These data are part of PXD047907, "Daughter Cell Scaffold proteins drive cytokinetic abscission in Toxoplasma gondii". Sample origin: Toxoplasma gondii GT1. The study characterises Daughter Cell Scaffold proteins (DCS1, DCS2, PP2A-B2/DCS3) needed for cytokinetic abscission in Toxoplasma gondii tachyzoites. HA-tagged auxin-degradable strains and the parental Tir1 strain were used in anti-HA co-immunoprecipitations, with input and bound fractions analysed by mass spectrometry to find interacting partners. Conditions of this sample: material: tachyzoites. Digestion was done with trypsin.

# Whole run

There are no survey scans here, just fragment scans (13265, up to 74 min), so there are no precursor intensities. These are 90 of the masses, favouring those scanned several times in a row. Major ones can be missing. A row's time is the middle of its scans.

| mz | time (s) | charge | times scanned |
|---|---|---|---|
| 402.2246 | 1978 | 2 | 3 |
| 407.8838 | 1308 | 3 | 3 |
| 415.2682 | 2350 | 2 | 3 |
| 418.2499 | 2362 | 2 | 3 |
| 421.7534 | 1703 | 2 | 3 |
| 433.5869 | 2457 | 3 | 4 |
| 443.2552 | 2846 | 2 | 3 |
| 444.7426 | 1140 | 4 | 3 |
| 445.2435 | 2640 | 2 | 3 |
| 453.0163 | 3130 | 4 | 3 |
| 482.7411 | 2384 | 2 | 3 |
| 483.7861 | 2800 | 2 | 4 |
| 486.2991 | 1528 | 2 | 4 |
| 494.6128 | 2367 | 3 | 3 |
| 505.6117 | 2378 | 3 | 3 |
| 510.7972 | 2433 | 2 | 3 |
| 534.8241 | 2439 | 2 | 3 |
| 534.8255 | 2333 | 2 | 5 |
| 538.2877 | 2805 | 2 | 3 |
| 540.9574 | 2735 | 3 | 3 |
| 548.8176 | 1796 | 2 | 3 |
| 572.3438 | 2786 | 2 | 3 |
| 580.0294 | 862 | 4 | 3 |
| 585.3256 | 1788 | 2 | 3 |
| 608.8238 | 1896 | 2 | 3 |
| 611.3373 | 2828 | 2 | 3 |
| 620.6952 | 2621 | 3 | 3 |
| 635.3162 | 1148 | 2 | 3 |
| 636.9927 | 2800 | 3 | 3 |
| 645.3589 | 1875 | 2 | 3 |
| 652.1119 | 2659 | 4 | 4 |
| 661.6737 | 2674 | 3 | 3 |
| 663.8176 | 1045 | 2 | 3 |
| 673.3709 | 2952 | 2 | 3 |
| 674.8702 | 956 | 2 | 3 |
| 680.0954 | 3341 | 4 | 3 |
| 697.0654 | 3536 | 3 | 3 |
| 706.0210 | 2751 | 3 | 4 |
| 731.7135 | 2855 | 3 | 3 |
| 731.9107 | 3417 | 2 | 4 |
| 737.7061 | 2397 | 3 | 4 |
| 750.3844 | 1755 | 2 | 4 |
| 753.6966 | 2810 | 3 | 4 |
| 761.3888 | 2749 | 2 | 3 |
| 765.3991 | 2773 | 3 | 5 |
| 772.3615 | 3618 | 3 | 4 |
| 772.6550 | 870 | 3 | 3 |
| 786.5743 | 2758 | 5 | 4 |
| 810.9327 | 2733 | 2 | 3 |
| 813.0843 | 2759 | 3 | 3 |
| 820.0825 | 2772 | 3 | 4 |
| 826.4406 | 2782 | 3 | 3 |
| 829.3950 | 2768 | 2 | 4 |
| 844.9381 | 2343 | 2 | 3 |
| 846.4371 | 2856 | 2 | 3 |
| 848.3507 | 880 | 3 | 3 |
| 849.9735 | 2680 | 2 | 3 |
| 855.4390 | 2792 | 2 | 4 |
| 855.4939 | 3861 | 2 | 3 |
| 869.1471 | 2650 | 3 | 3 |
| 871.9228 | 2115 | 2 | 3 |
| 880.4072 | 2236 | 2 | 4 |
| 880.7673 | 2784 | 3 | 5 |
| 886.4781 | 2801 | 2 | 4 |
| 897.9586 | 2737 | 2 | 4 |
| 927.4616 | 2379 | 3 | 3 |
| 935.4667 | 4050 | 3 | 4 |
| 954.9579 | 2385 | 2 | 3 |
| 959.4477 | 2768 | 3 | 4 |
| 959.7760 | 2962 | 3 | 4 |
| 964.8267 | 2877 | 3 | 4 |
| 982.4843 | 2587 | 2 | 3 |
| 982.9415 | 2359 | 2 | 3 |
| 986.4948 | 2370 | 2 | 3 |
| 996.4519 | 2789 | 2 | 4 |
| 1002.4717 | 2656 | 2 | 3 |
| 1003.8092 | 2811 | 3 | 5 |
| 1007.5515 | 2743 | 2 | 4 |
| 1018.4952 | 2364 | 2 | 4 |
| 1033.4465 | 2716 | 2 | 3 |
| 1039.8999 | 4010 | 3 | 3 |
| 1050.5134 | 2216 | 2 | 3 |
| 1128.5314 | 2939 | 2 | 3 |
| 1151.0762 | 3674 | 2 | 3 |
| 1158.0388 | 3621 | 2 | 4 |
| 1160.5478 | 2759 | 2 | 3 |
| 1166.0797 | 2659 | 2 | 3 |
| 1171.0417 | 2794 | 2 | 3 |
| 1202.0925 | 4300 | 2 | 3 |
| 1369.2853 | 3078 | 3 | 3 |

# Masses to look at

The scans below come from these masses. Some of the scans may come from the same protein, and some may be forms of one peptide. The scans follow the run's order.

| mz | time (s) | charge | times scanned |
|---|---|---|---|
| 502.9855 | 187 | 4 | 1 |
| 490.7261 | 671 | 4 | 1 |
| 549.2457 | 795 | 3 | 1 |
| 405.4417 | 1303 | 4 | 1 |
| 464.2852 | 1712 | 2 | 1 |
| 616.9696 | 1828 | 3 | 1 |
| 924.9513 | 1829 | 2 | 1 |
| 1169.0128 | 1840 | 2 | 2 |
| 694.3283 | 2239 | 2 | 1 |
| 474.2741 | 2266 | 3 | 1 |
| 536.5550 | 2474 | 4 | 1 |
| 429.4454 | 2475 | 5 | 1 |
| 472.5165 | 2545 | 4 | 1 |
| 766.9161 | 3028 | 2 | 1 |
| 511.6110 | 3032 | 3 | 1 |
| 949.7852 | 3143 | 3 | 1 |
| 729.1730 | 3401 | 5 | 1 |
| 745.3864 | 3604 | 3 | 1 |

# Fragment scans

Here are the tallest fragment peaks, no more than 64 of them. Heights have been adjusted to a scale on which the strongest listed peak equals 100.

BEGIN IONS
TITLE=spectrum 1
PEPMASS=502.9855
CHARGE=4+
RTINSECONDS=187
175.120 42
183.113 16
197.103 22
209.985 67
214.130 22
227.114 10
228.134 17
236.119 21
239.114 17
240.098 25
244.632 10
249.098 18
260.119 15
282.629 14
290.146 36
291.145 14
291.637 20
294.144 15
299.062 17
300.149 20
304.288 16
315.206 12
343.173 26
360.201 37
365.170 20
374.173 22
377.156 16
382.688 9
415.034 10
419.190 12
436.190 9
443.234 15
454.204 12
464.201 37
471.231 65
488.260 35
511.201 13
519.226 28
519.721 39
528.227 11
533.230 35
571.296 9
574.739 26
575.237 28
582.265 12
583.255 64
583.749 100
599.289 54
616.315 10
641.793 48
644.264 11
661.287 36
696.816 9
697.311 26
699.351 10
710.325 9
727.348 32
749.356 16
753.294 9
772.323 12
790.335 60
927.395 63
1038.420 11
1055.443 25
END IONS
Peak labels: 175.120 is y1+ +R; 290.146 is y2+ +D; 419.190 is y3+ +E; 533.230 is y4+ +N; 661.287 is y5+ +Q; 790.335 is y6+ +E; 927.395 is y7+ +H; 464.201 is y7++; 1055.443 is y8+ +Q; 528.227 is y8++; 641.793 is y10++ +VQ; 214.130 is b2+ +GR; 343.173 is b3+ +E; 471.231 is b4+ +Q; 236.119 is b4++; 599.289 is b5+ +Q; 300.149 is b5++; 727.348 is b6+ +Q; 644.264 is y5-NH3+; 772.323 is y6-H2O+; 1038.420 is y8-NH3+; 519.226 is y8-H2O++; 519.721 is y8-NH3++; 583.255 is y9-H2O++; 583.749 is y9-NH3++; 696.816 is y11-H2O++; 697.311 is y11-NH3++; 197.103 is b2-NH3+; 454.204 is b4-NH3+; 227.114 is b4-H2O++; 582.265 is b5-NH3+; 291.145 is b5-H2O++; 291.637 is b5-NH3++; 710.325 is b6-NH3+; 443.234 is a4+; 571.296 is a5+; 699.351 is a6+; 228.134 is internal-QV
Proposed sequence: GREQQQVQQHEQNEDR
Confidence: 0.99

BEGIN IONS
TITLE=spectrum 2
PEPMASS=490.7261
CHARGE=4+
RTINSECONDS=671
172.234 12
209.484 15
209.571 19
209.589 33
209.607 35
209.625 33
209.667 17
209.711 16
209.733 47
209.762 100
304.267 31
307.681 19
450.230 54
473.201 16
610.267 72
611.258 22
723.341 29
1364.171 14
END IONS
Peak labels: 450.230 is y4+; 610.267 is y5+ +C(cam); 723.341 is y6+ +L
Proposed sequence: EGKAPHESGQSELC(cam)SSTR
Confidence: 0.60

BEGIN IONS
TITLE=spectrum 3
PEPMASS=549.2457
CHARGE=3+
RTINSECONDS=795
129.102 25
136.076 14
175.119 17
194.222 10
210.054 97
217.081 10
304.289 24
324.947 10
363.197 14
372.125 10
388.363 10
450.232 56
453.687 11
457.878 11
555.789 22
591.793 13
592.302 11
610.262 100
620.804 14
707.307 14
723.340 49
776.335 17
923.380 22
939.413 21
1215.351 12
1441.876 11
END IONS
Peak labels: 175.119 is y1+ +R; 363.197 is y3+ +ST; 450.232 is y4+ +S; 610.262 is y5+ +C(cam); 723.340 is y6+ +L; 939.413 is y8+ +SE; 707.307 is b7+; 923.380 is b9+ +SE; 776.335 is b8-H2O+; 453.687 is b9-NH3++; 217.081 is internal-ES
Proposed sequence: APHESGQSELC(cam)SSTR
Confidence: 0.90

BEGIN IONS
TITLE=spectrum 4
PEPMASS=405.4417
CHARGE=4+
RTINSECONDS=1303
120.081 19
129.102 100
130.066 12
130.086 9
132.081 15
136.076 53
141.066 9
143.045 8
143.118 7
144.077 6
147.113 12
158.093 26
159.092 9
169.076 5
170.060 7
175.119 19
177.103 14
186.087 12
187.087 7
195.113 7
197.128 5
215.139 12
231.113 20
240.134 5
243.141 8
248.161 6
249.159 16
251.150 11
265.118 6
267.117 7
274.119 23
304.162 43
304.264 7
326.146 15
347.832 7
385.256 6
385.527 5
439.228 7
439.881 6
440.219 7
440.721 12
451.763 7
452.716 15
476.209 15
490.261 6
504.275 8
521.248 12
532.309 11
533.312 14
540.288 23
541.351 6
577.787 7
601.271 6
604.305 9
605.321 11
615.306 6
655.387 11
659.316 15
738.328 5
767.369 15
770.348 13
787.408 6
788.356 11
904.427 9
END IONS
Peak labels: 175.119 is y1+ +R; 304.162 is y2+ +E; 476.209 is y4+ +GD; 604.305 is y5+ +K; 767.369 is y6+ +Y; 904.427 is y7+ +H; 452.716 is y7++; 521.248 is y8++ +H; 347.832 is y8+++; 577.787 is y9++ +L; 385.527 is y9+++; 659.316 is y10++ +Y; 439.881 is y10+++; 158.093 is y1-NH3+; 274.119 is a2+; 136.076 is imm Y; 159.092 is imm W; 440.219 is y10+++ isotope
Proposed sequence: DWYLHHYKGDER
Confidence: 0.99

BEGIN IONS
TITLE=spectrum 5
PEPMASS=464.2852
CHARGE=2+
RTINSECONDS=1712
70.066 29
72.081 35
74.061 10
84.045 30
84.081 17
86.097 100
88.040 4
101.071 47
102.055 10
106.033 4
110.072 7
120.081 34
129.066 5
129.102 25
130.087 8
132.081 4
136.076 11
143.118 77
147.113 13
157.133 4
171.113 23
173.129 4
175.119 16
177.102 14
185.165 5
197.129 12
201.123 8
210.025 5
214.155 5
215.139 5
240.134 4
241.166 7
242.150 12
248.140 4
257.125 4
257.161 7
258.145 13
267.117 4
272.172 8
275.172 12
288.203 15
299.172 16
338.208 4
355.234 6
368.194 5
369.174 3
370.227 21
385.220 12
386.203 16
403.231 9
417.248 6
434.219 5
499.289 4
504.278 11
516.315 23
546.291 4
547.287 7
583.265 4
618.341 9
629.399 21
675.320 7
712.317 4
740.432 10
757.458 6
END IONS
Peak labels: 147.113 is y1+ +K; 275.172 is y2+ +Q; 403.231 is y3+ +Q; 516.315 is y4+ +L; 629.399 is y5+ +L; 757.458 is y6+ +Q; 171.113 is b2+ +GL; 299.172 is b3+ +Q; 129.102 is y1-H2O+; 130.087 is y1-NH3+; 257.161 is y2-H2O+; 258.145 is y2-NH3+; 385.220 is y3-H2O+; 386.203 is y3-NH3+; 499.289 is y4-NH3+; 740.432 is y6-NH3+; 143.118 is a2+; 214.155 is internal-LQ-CO; 242.150 is internal-LQ; 257.125 is internal-QQ; 355.234 is internal-LQL; 84.045 is imm Q-NH3; 84.081 is imm K-NH3; 86.097 is imm L/I; 101.071 is imm Q
Proposed sequence: GLQLLQQK
Confidence: 0.99

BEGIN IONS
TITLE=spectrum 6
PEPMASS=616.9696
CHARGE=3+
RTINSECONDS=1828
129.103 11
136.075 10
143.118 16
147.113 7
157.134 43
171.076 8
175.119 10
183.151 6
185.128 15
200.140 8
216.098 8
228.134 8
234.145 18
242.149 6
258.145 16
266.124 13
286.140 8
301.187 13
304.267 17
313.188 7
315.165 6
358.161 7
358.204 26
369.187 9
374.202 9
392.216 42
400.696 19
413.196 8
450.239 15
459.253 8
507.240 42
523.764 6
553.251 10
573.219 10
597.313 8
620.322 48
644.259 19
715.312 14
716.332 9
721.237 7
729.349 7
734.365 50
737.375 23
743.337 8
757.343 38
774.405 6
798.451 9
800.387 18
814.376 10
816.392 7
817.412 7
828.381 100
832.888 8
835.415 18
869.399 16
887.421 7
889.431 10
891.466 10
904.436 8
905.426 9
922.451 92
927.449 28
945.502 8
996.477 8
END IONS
Peak labels: 147.113 is y1+ +K; 234.145 is y2+ +S; 392.216 is y4+ +GT; 507.240 is y5+ +D; 620.322 is y6+ +L; 734.365 is y7+ +N; 835.415 is y8+ +T; 922.451 is y9+ +S; 832.888 is y16++; 889.431 is y17++ +L; 185.128 is b2+ +AL; 242.149 is b3+ +G; 313.188 is b4+ +A; 597.313 is b6+ +HF; 757.343 is b7+ +C(cam); 828.381 is b8+ +A; 927.449 is b9+ +V; 729.349 is b14++; 129.103 is y1-H2O+; 374.202 is y4-H2O+; 817.412 is y8-H2O+; 904.436 is y9-H2O+; 905.426 is y9-NH3+; 996.477 is b10-H2O+; 157.134 is a2+; 800.387 is a8+; 200.140 is internal-NL-CO; 216.098 is internal-TN; 228.134 is internal-NL; 258.145 is internal-AVS; 266.124 is internal-GAH; 286.140 is internal-LDG; 413.196 is internal-GAHF
Proposed sequence: ALGAHFC(cam)AVSTNLDGTSK
Confidence: 0.99

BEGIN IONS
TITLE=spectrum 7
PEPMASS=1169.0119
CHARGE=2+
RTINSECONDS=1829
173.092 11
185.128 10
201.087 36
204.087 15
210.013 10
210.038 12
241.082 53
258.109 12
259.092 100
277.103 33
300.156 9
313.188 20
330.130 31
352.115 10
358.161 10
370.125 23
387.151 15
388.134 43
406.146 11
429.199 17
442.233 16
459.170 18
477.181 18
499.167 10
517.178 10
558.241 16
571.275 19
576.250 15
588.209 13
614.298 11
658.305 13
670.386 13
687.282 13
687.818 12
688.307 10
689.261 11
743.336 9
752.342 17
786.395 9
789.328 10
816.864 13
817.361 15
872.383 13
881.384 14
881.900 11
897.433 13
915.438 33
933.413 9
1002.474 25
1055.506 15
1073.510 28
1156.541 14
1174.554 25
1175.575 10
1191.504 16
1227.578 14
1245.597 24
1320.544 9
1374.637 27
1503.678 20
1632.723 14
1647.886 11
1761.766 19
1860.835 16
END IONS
Peak labels: 277.103 is y2+ +EE; 406.146 is y3+ +E; 477.181 is y4+ +A; 576.250 is y5+ +V; 185.128 is b2+ +AI; 313.188 is b3+ +Q; 442.233 is b4+ +E; 571.275 is b5+ +E; 658.305 is b6+ +S; 786.395 is b7+ +K; 915.438 is b8+ +E; 1002.474 is b9+ +S; 1073.510 is b10+ +A; 1174.554 is b11+ +T; 1245.597 is b12+ +A; 1374.637 is b13+ +E; 687.818 is b13++; 1503.678 is b14+ +E; 752.342 is b14++; 1632.723 is b15+ +E; 816.864 is b15++; 1761.766 is b16+ +E; 881.384 is b16++; 1860.835 is b17+ +V; 259.092 is y2-H2O+; 388.134 is y3-H2O+; 459.170 is y4-H2O+; 558.241 is y5-H2O+; 687.282 is y6-H2O+; 897.433 is b8-H2O+; 1055.506 is b10-H2O+; 1156.541 is b11-H2O+; 1227.578 is b12-H2O+; 614.298 is b12-H2O++; 743.336 is b14-H2O++; 872.383 is b16-H2O++; 173.092 is internal-AT; 201.087 is internal-AE; 258.109 is internal-QE; 300.156 is internal-EVA; 330.130 is internal-AEE; 358.161 is internal-EEV; 387.151 is internal-QEE; 429.199 is internal-EEVA; 517.178 is internal-EEEE; 817.361 is b15++ isotope
Proposed sequence: AIQEESKESATAEEEEVAEEE
Confidence: 0.99

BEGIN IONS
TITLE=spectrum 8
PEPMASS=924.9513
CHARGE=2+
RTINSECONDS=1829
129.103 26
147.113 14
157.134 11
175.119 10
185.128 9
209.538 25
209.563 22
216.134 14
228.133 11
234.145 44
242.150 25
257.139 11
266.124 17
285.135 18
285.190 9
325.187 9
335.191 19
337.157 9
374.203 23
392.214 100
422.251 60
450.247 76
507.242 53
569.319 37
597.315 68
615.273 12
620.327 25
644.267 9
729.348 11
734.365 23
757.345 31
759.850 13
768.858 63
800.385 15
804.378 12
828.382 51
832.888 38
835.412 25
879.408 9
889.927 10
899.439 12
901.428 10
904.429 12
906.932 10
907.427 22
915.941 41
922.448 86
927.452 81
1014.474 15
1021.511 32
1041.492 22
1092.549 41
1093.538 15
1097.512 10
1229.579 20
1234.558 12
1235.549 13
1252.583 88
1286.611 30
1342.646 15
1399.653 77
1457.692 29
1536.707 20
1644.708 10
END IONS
Same neutral mass as scan 6, in a different charge state and at about the same time. The peaks in common include that scan's y2+, y4+, y5+, y6+, y7+, y8+, y9+ and y16++.
Peak labels: 147.113 is y1+ +K; 234.145 is y2+ +S; 335.191 is y3+ +T; 392.214 is y4+ +G; 507.242 is y5+ +D; 620.327 is y6+ +L; 734.365 is y7+ +N; 835.412 is y8+ +T; 922.448 is y9+ +S; 1021.511 is y10+ +V; 1092.549 is y11+ +A; 1252.583 is y12+ +C(cam); 1399.653 is y13+ +F; 1536.707 is y14+ +H; 768.858 is y14++; 804.378 is y15++ +A; 832.888 is y16++ +G; 185.128 is b2+ +AL; 242.150 is b3+ +G; 450.247 is b5+ +AH; 597.315 is b6+ +F; 757.345 is b7+ +C(cam); 828.382 is b8+ +A; 927.452 is b9+ +V; 1014.474 is b10+ +S; 1229.579 is b12+ +TN; 1342.646 is b13+ +L; 1457.692 is b14+ +D; 729.348 is b14++; 129.103 is y1-H2O+; 216.134 is y2-H2O+; 374.203 is y4-H2O+; 904.429 is y9-H2O+; 1234.558 is y12-H2O+; 1235.549 is y12-NH3+; 759.850 is y14-H2O++; 1097.512 is b11-H2O+; 157.134 is a2+; 422.251 is a5+; 569.319 is a6+; 800.385 is a8+; 915.941 is p-H2O++; 228.133 is internal-NL; 257.139 is internal-HF-CO; 266.124 is internal-GAH; 285.135 is internal-HF
Proposed sequence: ALGAHFC(cam)AVSTNLDGTSK
Confidence: 0.99

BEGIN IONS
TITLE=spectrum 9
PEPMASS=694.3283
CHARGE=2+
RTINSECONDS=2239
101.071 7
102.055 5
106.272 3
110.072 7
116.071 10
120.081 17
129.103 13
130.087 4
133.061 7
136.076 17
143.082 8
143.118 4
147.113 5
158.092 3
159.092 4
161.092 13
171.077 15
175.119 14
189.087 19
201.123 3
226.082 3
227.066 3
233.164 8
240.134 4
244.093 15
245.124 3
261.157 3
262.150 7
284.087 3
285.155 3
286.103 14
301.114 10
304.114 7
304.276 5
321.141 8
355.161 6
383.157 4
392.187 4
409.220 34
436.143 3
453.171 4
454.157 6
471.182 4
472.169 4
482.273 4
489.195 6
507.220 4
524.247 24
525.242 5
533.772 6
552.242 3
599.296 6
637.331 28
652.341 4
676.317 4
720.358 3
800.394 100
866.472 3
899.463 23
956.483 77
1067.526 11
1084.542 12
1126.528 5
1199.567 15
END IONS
Peak labels: 175.119 is y1+ +R; 262.150 is y2+ +S; 409.220 is y3+ +F; 524.247 is y4+ +D; 637.331 is y5+ +L; 800.394 is y6+ +Y; 899.463 is y7+ +V; 956.483 is y8+ +G; 1084.542 is y9+ +Q; 1199.567 is y10+ +D; 189.087 is b2+ +ST; 304.114 is b3+ +D; 489.195 is b5+ +QG; 158.092 is y1-NH3+; 245.124 is y2-NH3+; 507.220 is y4-NH3+; 1067.526 is y9-NH3+; 533.772 is y9-H2O++; 171.077 is b2-H2O+; 286.103 is b3-H2O+; 471.182 is b5-H2O+; 472.169 is b5-NH3+; 161.092 is a2+; 244.093 is internal-DQ; 285.155 is internal-QGV; 301.114 is internal-DQG; 101.071 is imm Q; 120.081 is imm F; 136.076 is imm Y
Proposed sequence: STDQGVYLDFSR
Confidence: 0.99

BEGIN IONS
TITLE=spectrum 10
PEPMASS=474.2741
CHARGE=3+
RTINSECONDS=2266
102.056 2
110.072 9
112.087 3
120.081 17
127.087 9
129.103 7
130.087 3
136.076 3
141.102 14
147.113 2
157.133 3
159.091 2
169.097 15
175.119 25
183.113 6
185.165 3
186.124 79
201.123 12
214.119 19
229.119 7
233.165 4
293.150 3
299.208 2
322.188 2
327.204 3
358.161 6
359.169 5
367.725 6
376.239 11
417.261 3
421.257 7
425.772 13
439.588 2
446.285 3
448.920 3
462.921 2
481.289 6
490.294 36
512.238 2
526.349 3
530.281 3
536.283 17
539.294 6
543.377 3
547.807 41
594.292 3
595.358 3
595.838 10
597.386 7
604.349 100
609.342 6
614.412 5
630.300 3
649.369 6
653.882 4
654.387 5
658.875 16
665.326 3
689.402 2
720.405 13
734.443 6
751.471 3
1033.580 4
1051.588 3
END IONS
Peak labels: 175.119 is y1+ +R; 543.377 is y4+ +VLR; 614.412 is y5+ +A; 751.471 is y6+ +H; 376.239 is y6++; 425.772 is y7++ +V; 490.294 is y8++ +E; 547.807 is y9++ +D; 604.349 is y10++ +L; 653.882 is y11++ +V; 214.119 is b2+ +NV; 327.204 is b3+ +L; 526.349 is y4-NH3+; 597.386 is y5-NH3+; 734.443 is y6-NH3+; 367.725 is y6-NH3++; 417.261 is y7-NH3++; 481.289 is y8-H2O++; 539.294 is y9-NH3++; 595.838 is y10-NH3++; 186.124 is a2+; 299.208 is a3+; 201.123 is internal-LD-CO; 229.119 is internal-LD; 358.161 is internal-LDE; 421.257 is internal-HAVL; 102.056 is imm E; 110.072 is imm H; 112.087 is imm R-NH3; 654.387 is y11++ isotope
Proposed sequence: NVLDEVHAVLRR
Confidence: 0.99

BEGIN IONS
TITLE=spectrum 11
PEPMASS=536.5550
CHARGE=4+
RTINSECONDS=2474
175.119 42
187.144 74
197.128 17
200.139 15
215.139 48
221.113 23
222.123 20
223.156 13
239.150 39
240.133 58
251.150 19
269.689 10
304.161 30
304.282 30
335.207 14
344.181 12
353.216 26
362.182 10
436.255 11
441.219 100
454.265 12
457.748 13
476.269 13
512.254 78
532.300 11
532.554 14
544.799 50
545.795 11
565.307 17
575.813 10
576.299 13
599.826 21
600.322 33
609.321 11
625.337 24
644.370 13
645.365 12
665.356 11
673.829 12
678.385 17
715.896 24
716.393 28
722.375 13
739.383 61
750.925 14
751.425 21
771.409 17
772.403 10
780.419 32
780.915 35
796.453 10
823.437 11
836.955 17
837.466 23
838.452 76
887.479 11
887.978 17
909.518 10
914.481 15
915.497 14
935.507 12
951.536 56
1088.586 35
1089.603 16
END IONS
Peak labels: 175.119 is y1+ +R; 304.161 is y2+ +E; 441.219 is y3+ +H; 221.113 is y3++; 512.254 is y4+ +A; 625.337 is y5+ +L; 739.383 is y6+ +N; 838.452 is y7+ +V; 951.536 is y8+ +L; 476.269 is y8++; 1088.586 is y9+ +H; 544.799 is y9++; 715.896 is y12++ +TLQ; 780.419 is y13++ +E; 836.955 is y14++ +L; 887.479 is y15++ +T; 599.826 is y10-H2O++; 600.322 is y10-NH3++; 771.409 is y13-H2O++; 935.507 is y16-NH3++; 239.150 is b2-H2O+; 240.133 is b2-NH3+; 353.216 is b3-NH3+; 454.265 is b4-NH3+; 796.453 is b7-H2O+; 644.370 is b11-H2O++; 750.925 is b13-H2O++; 751.425 is b13-NH3++; 532.300 is p-NH3++++; 187.144 is internal-IT-CO; 197.128 is internal-IT-H2O; 215.139 is internal-IT; 223.156 is internal-HL-CO; 251.150 is internal-HL; 344.181 is internal-TLE; 532.554 is p-NH3++++ isotope; 716.393 is y12++ isotope; 780.915 is y13++ isotope; 887.978 is y15++ isotope
Proposed sequence: QKITLETLQHLVNLAHER
Confidence: 0.99

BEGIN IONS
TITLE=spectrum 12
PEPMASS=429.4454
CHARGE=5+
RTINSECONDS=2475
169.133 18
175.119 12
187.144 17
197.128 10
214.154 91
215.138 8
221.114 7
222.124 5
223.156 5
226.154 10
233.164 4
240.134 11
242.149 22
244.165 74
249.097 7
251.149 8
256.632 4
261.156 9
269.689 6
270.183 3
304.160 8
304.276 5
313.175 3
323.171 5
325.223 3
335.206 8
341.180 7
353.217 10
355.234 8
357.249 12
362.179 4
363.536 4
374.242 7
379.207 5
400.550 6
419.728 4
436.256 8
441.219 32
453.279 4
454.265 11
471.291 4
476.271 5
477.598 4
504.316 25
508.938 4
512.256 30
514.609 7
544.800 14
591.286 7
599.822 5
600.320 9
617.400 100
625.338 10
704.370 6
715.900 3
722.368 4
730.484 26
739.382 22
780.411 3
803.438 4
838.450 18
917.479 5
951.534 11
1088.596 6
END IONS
The same neutral mass as scan 11, in a different charge state and at about the same time. Recurring here: that scan's y6+, y7+, y8+, y8++, y9+, y9++, y12++ and y13++.
Peak labels: 175.119 is y1+ +R; 304.160 is y2+ +E; 441.219 is y3+ +H; 221.114 is y3++; 512.256 is y4+ +A; 256.632 is y4++; 625.338 is y5+ +L; 313.175 is y5++; 739.382 is y6+ +N; 838.450 is y7+ +V; 419.728 is y7++; 951.534 is y8+ +L; 476.271 is y8++; 1088.596 is y9+ +H; 544.800 is y9++; 363.536 is y9+++; 715.900 is y12++ +TLQ; 477.598 is y12+++; 780.411 is y13++ +E; 471.291 is b4+; 599.822 is y10-H2O++; 600.320 is y10-NH3++; 240.134 is b2-NH3+; 353.217 is b3-NH3+; 453.279 is b4-H2O+; 454.265 is b4-NH3+; 379.207 is internal-LQH
Proposed sequence: QKITLETLQHLVNLAHER
Confidence: 0.99

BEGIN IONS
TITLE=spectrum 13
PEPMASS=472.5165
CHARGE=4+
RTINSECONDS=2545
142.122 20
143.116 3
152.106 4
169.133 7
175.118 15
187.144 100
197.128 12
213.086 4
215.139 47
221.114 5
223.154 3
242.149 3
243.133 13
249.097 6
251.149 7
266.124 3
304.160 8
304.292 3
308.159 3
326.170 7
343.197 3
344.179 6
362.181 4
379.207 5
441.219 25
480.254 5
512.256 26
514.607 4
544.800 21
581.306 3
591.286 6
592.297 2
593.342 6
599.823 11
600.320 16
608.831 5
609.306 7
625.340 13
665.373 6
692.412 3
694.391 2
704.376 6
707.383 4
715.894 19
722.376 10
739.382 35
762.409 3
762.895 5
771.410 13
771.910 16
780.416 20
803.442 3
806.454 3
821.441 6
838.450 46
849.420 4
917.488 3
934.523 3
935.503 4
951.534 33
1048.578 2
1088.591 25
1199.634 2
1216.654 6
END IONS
Relative to scan 12, the neutral mass is about 256.15 Da lighter. Recurring here: scan 12's y5+, y6+, y7+, y8+, y9+, y9++, y12++ and y13++. Moved by the same mass: scan 12's b4+ to 215.139 (b2+ here).
Peak labels: 175.118 is y1+ +R; 304.160 is y2+ +E; 441.219 is y3+ +H; 221.114 is y3++; 512.256 is y4+ +A; 625.340 is y5+ +L; 739.382 is y6+ +N; 838.450 is y7+ +V; 951.534 is y8+ +L; 1088.591 is y9+ +H; 544.800 is y9++; 1216.654 is y10+ +Q; 608.831 is y10++; 665.373 is y11++ +L; 715.894 is y12++ +T; 780.416 is y13++ +E; 215.139 is b2+ +IT; 1199.634 is y10-NH3+; 599.823 is y10-H2O++; 600.320 is y10-NH3++; 707.383 is y12-NH3++; 771.410 is y13-H2O++; 771.910 is y13-NH3++; 197.128 is b2-H2O+; 187.144 is a2+; 223.154 is internal-HL-CO; 242.149 is internal-LQ; 243.133 is internal-LE; 251.149 is internal-HL; 266.124 is internal-QH; 326.170 is internal-TLE-H2O; 343.197 is internal-TLQ; 344.179 is internal-TLE; 379.207 is internal-LQH; 480.254 is internal-TLQH
Proposed sequence: ITLETLQHLVNLAHER
Confidence: 0.99

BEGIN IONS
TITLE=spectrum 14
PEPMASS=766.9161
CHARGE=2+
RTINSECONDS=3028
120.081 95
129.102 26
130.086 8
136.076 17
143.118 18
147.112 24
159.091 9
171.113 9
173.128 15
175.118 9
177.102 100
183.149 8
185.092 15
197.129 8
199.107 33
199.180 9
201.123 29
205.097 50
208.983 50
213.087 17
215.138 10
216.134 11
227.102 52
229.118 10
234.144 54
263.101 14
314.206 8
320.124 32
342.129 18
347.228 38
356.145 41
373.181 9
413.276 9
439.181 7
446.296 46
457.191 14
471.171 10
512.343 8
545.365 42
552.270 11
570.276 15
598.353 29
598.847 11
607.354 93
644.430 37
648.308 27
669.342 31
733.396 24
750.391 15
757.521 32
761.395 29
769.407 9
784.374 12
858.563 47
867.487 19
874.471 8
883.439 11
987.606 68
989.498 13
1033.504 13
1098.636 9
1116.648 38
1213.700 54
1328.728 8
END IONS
Peak labels: 147.112 is y1+ +K; 234.144 is y2+ +S; 347.228 is y3+ +I; 446.296 is y4+ +V; 545.365 is y5+ +V; 644.430 is y6+ +V; 757.521 is y7+ +L; 858.563 is y8+ +T; 987.606 is y9+ +E; 1116.648 is y10+ +E; 1213.700 is y11+ +P; 607.354 is y11++; 1328.728 is y12+ +D; 205.097 is b2+ +GF; 320.124 is b3+ +D; 129.102 is y1-H2O+; 130.086 is y1-NH3+; 216.134 is y2-H2O+; 1098.636 is y10-H2O+; 598.353 is y11-H2O++; 598.847 is y11-NH3++; 177.102 is a2+; 173.128 is internal-IS-CO; 185.092 is internal-DP-CO; 197.129 is internal-TL-H2O; 199.107 is internal-PE-CO; 201.123 is internal-IS; 213.087 is internal-DP; 215.138 is internal-TL; 227.102 is internal-PE; 263.101 is internal-FD; 314.206 is internal-TLV; 342.129 is internal-DPE; 356.145 is internal-PEE; 413.276 is internal-TLVV; 457.191 is internal-PEET; 471.171 is internal-DPEE; 570.276 is internal-PEETL; 669.342 is internal-PEETLV; 120.081 is imm F
Proposed sequence: GFDPEETLVVVISK
Confidence: 0.99

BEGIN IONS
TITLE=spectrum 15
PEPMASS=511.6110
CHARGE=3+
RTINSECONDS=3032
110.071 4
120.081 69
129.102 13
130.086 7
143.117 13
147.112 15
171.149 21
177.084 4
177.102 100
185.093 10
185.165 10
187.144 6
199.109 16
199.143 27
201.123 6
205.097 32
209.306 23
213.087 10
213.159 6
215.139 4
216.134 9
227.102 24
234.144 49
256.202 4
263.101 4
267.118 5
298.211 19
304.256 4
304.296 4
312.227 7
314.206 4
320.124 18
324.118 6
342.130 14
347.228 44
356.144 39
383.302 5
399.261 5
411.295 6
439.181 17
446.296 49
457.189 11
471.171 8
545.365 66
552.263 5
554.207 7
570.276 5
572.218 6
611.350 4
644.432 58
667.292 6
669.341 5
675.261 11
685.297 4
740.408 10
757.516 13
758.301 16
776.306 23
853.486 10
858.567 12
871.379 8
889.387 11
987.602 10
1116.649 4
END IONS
The same neutral mass as scan 14, in a different charge state and at about the same time. Recurring here: scan 14's y3+, y4+, y5+, y6+, y7+, y8+, y9+ and y10+.
Peak labels: 147.112 is y1+ +K; 234.144 is y2+ +S; 347.228 is y3+ +I; 446.296 is y4+ +V; 545.365 is y5+ +V; 644.432 is y6+ +V; 757.516 is y7+ +L; 858.567 is y8+ +T; 987.602 is y9+ +E; 1116.649 is y10+ +E; 205.097 is b2+ +GF; 320.124 is b3+ +D; 675.261 is b6+ +PEE; 776.306 is b7+ +T; 889.387 is b8+ +L; 129.102 is y1-H2O+; 130.086 is y1-NH3+; 216.134 is y2-H2O+; 215.139 is y4-NH3++; 314.206 is y6-NH3++; 758.301 is b7-H2O+; 871.379 is b8-H2O+; 177.102 is a2+; 171.149 is internal-VV-CO; 185.093 is internal-DP-CO; 185.165 is internal-LV-CO; 199.109 is internal-PE-CO; 199.143 is internal-VV; 201.123 is internal-IS; 213.087 is internal-DP; 213.159 is internal-LV; 227.102 is internal-PE; 263.101 is internal-FD; 298.211 is internal-VVV; 312.227 is internal-LVV; 324.118 is internal-DPE-H2O; 342.130 is internal-DPE; 356.144 is internal-PEE; 399.261 is internal-VVIS; 411.295 is internal-LVVV; 457.189 is internal-PEET; 471.171 is internal-DPEE; 570.276 is internal-PEETL; 669.341 is internal-PEETLV; 120.081 is imm F
Proposed sequence: GFDPEETLVVVISK
Confidence: 0.99

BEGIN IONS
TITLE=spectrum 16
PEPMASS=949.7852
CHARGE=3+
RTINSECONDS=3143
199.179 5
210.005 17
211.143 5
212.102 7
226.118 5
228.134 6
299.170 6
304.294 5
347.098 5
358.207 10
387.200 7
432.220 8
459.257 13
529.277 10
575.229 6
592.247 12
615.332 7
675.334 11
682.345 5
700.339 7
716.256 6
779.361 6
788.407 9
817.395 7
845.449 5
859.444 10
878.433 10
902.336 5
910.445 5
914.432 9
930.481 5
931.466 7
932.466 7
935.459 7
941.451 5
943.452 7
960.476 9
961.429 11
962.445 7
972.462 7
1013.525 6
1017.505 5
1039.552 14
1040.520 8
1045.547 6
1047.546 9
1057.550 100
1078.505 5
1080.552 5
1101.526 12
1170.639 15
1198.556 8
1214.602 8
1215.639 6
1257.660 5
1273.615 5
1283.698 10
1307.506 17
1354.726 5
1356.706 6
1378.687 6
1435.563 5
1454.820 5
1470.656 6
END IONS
Peak labels: 358.207 is y3+ +PNK; 459.257 is y4+ +T; 675.334 is y6+ +TD; 788.407 is y7+ +L; 859.444 is y8+ +A; 960.476 is y9+ +T; 1057.550 is y10+ +P; 529.277 is y10++; 1170.639 is y11+ +L; 1283.698 is y12+ +L; 1354.726 is y13+ +A; 432.220 is b4+; 592.247 is b5+ +C(cam); 961.429 is b9+; 1307.506 is b12+ +C(cam)EG; 943.452 is y9-NH3+; 1039.552 is y10-H2O+; 1040.520 is y10-NH3+; 935.459 is y17-NH3++; 575.229 is b5-NH3+; 211.143 is internal-LP; 212.102 is internal-PN; 347.098 is internal-C(cam)EG
Proposed sequence: QFGVC(cam)PNSAC(cam)EGWALLPTALTDTPNK
Confidence: 0.90

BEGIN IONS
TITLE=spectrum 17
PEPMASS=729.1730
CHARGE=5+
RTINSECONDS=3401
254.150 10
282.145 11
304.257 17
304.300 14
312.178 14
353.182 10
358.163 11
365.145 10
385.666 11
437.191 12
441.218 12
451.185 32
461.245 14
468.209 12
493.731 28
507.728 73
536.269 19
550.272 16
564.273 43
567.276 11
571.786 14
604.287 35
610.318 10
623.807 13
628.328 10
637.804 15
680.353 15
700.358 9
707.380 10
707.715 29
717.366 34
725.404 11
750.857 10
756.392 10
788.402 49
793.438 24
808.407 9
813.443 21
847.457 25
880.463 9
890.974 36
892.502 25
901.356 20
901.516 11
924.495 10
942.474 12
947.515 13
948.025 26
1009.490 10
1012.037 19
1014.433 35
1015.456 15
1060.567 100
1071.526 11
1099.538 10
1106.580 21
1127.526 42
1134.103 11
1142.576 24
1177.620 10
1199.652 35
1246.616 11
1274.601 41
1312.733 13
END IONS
Peak labels: 312.178 is y2+ +HR; 441.218 is y3+ +E; 604.287 is y4+ +Y; 717.366 is y5+ +L; 788.402 is y6+ +A; 1199.652 is y10+; 1312.733 is y11+ +I; 725.404 is y12++ +H; 847.457 is y14++ +PF; 890.974 is y15++ +S; 947.515 is y16++ +I; 1012.037 is y17++ +E; 1060.567 is y18++ +P; 707.380 is y18+++; 1134.103 is y19++ +F; 756.392 is y19+++; 680.353 is internal-PFHIGQ; 948.025 is y16++ isotope
Proposed sequence: TFPGDRPSC(cam)MLLFPEISPFHIGQLLALYEHR
Confidence: 0.90

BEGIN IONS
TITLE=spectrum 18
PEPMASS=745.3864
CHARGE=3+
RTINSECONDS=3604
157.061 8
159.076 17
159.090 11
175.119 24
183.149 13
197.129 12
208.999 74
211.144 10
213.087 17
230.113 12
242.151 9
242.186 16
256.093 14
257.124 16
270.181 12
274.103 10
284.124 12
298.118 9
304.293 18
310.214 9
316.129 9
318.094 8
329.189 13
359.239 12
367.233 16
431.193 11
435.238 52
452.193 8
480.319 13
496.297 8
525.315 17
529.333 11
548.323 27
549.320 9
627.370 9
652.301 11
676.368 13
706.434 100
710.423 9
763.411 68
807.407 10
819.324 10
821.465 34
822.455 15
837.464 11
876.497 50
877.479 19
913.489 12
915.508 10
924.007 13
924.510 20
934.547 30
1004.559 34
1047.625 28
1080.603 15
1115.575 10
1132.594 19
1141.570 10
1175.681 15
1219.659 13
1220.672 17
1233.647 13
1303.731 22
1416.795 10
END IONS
Peak labels: 175.119 is y1+ +R; 435.238 is y3+ +PY; 548.323 is y4+ +L; 676.368 is y5+ +Q; 763.411 is y6+ +S; 876.497 is y7+ +L; 1004.559 is y8+ +Q; 1132.594 is y9+ +Q; 1233.647 is y10+ +T; 316.129 is b2+ +EW; 1115.575 is y9-NH3+; 821.465 is y14-H2O++; 298.118 is b2-H2O+; 159.090 is imm W
Proposed sequence: EWTASLEALTQQLSQLPYR
Confidence: 0.99

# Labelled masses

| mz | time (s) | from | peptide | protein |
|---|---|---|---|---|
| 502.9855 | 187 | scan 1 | GREQQQVQQHEQNEDR | GRA5 |
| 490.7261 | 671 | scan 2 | EGKAPHESGQSELC(cam)SSTR (uncertain) | Glucose-6-phosphate isomerase (S7W2U8), if the peptide is right |
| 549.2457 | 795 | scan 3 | APHESGQSELC(cam)SSTR | Glucose-6-phosphate isomerase (S7W2U8) |
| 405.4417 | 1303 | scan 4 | DWYLHHYKGDER | Glucose-6-phosphate isomerase (S7W2U8) |
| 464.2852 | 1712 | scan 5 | GLQLLQQK | Casein kinase II subunit beta (S7WKU2) |
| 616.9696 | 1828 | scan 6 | ALGAHFC(cam)AVSTNLDGTSK | Glucose-6-phosphate isomerase (S7W2U8) |
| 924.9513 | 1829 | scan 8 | ALGAHFC(cam)AVSTNLDGTSK | Glucose-6-phosphate isomerase (S7W2U8) |
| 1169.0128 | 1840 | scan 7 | AIQEESKESATAEEEEVAEEE | GRA5 |
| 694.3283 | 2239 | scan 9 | STDQGVYLDFSR | Glucose-6-phosphate isomerase (S7W2U8) |
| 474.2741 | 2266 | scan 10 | NVLDEVHAVLRR | Glucose-6-phosphate isomerase (S7W2U8) |
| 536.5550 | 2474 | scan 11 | QKITLETLQHLVNLAHER | Glucose-6-phosphate isomerase (S7W2U8) |
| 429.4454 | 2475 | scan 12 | QKITLETLQHLVNLAHER | Glucose-6-phosphate isomerase (S7W2U8) |
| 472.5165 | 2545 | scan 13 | ITLETLQHLVNLAHER | Glucose-6-phosphate isomerase (S7W2U8) |
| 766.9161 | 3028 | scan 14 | GFDPEETLVVVISK | Glucose-6-phosphate isomerase (S7W2U8) |
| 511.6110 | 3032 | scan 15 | GFDPEETLVVVISK | Glucose-6-phosphate isomerase (S7W2U8) |
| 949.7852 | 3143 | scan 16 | QFGVC(cam)PNSAC(cam)EGWALLPTALTDTPNK | Casein kinase II subunit beta (S7WKU2) |
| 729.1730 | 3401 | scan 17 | TFPGDRPSC(cam)MLLFPEISPFHIGQLLALYEHR | Glucose-6-phosphate isomerase (S7W2U8) |
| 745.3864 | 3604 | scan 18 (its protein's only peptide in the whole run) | EWTASLEALTQQLSQLPYR | PCI domain-containing protein (S7VZN2) (rests on one peptide) |

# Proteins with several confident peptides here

- Scans 1 and 7: 2 peptides of Dense granule protein 5 (GRA5, Q07828). These scans cover residues 43-58 and 100-120 of its 120 residues.
- Scans 3, 4, 6, 8, 9, 10, 11, 12, 13, 14, 15 and 17: 9 peptides of Glucose-6-phosphate isomerase (TGGT1_283780, S7W2U8). These scans cover residues 141-170, 213-224, 299-312, 328-357, 565-595 and 635-649 of its 661 residues. Scan 2 may belong here too.
- Scans 5 and 16: 2 peptides of Casein kinase II subunit beta (TGGT1_268810, S7WKU2). These scans cover residues 146-153 and 158-183 of its 315 residues.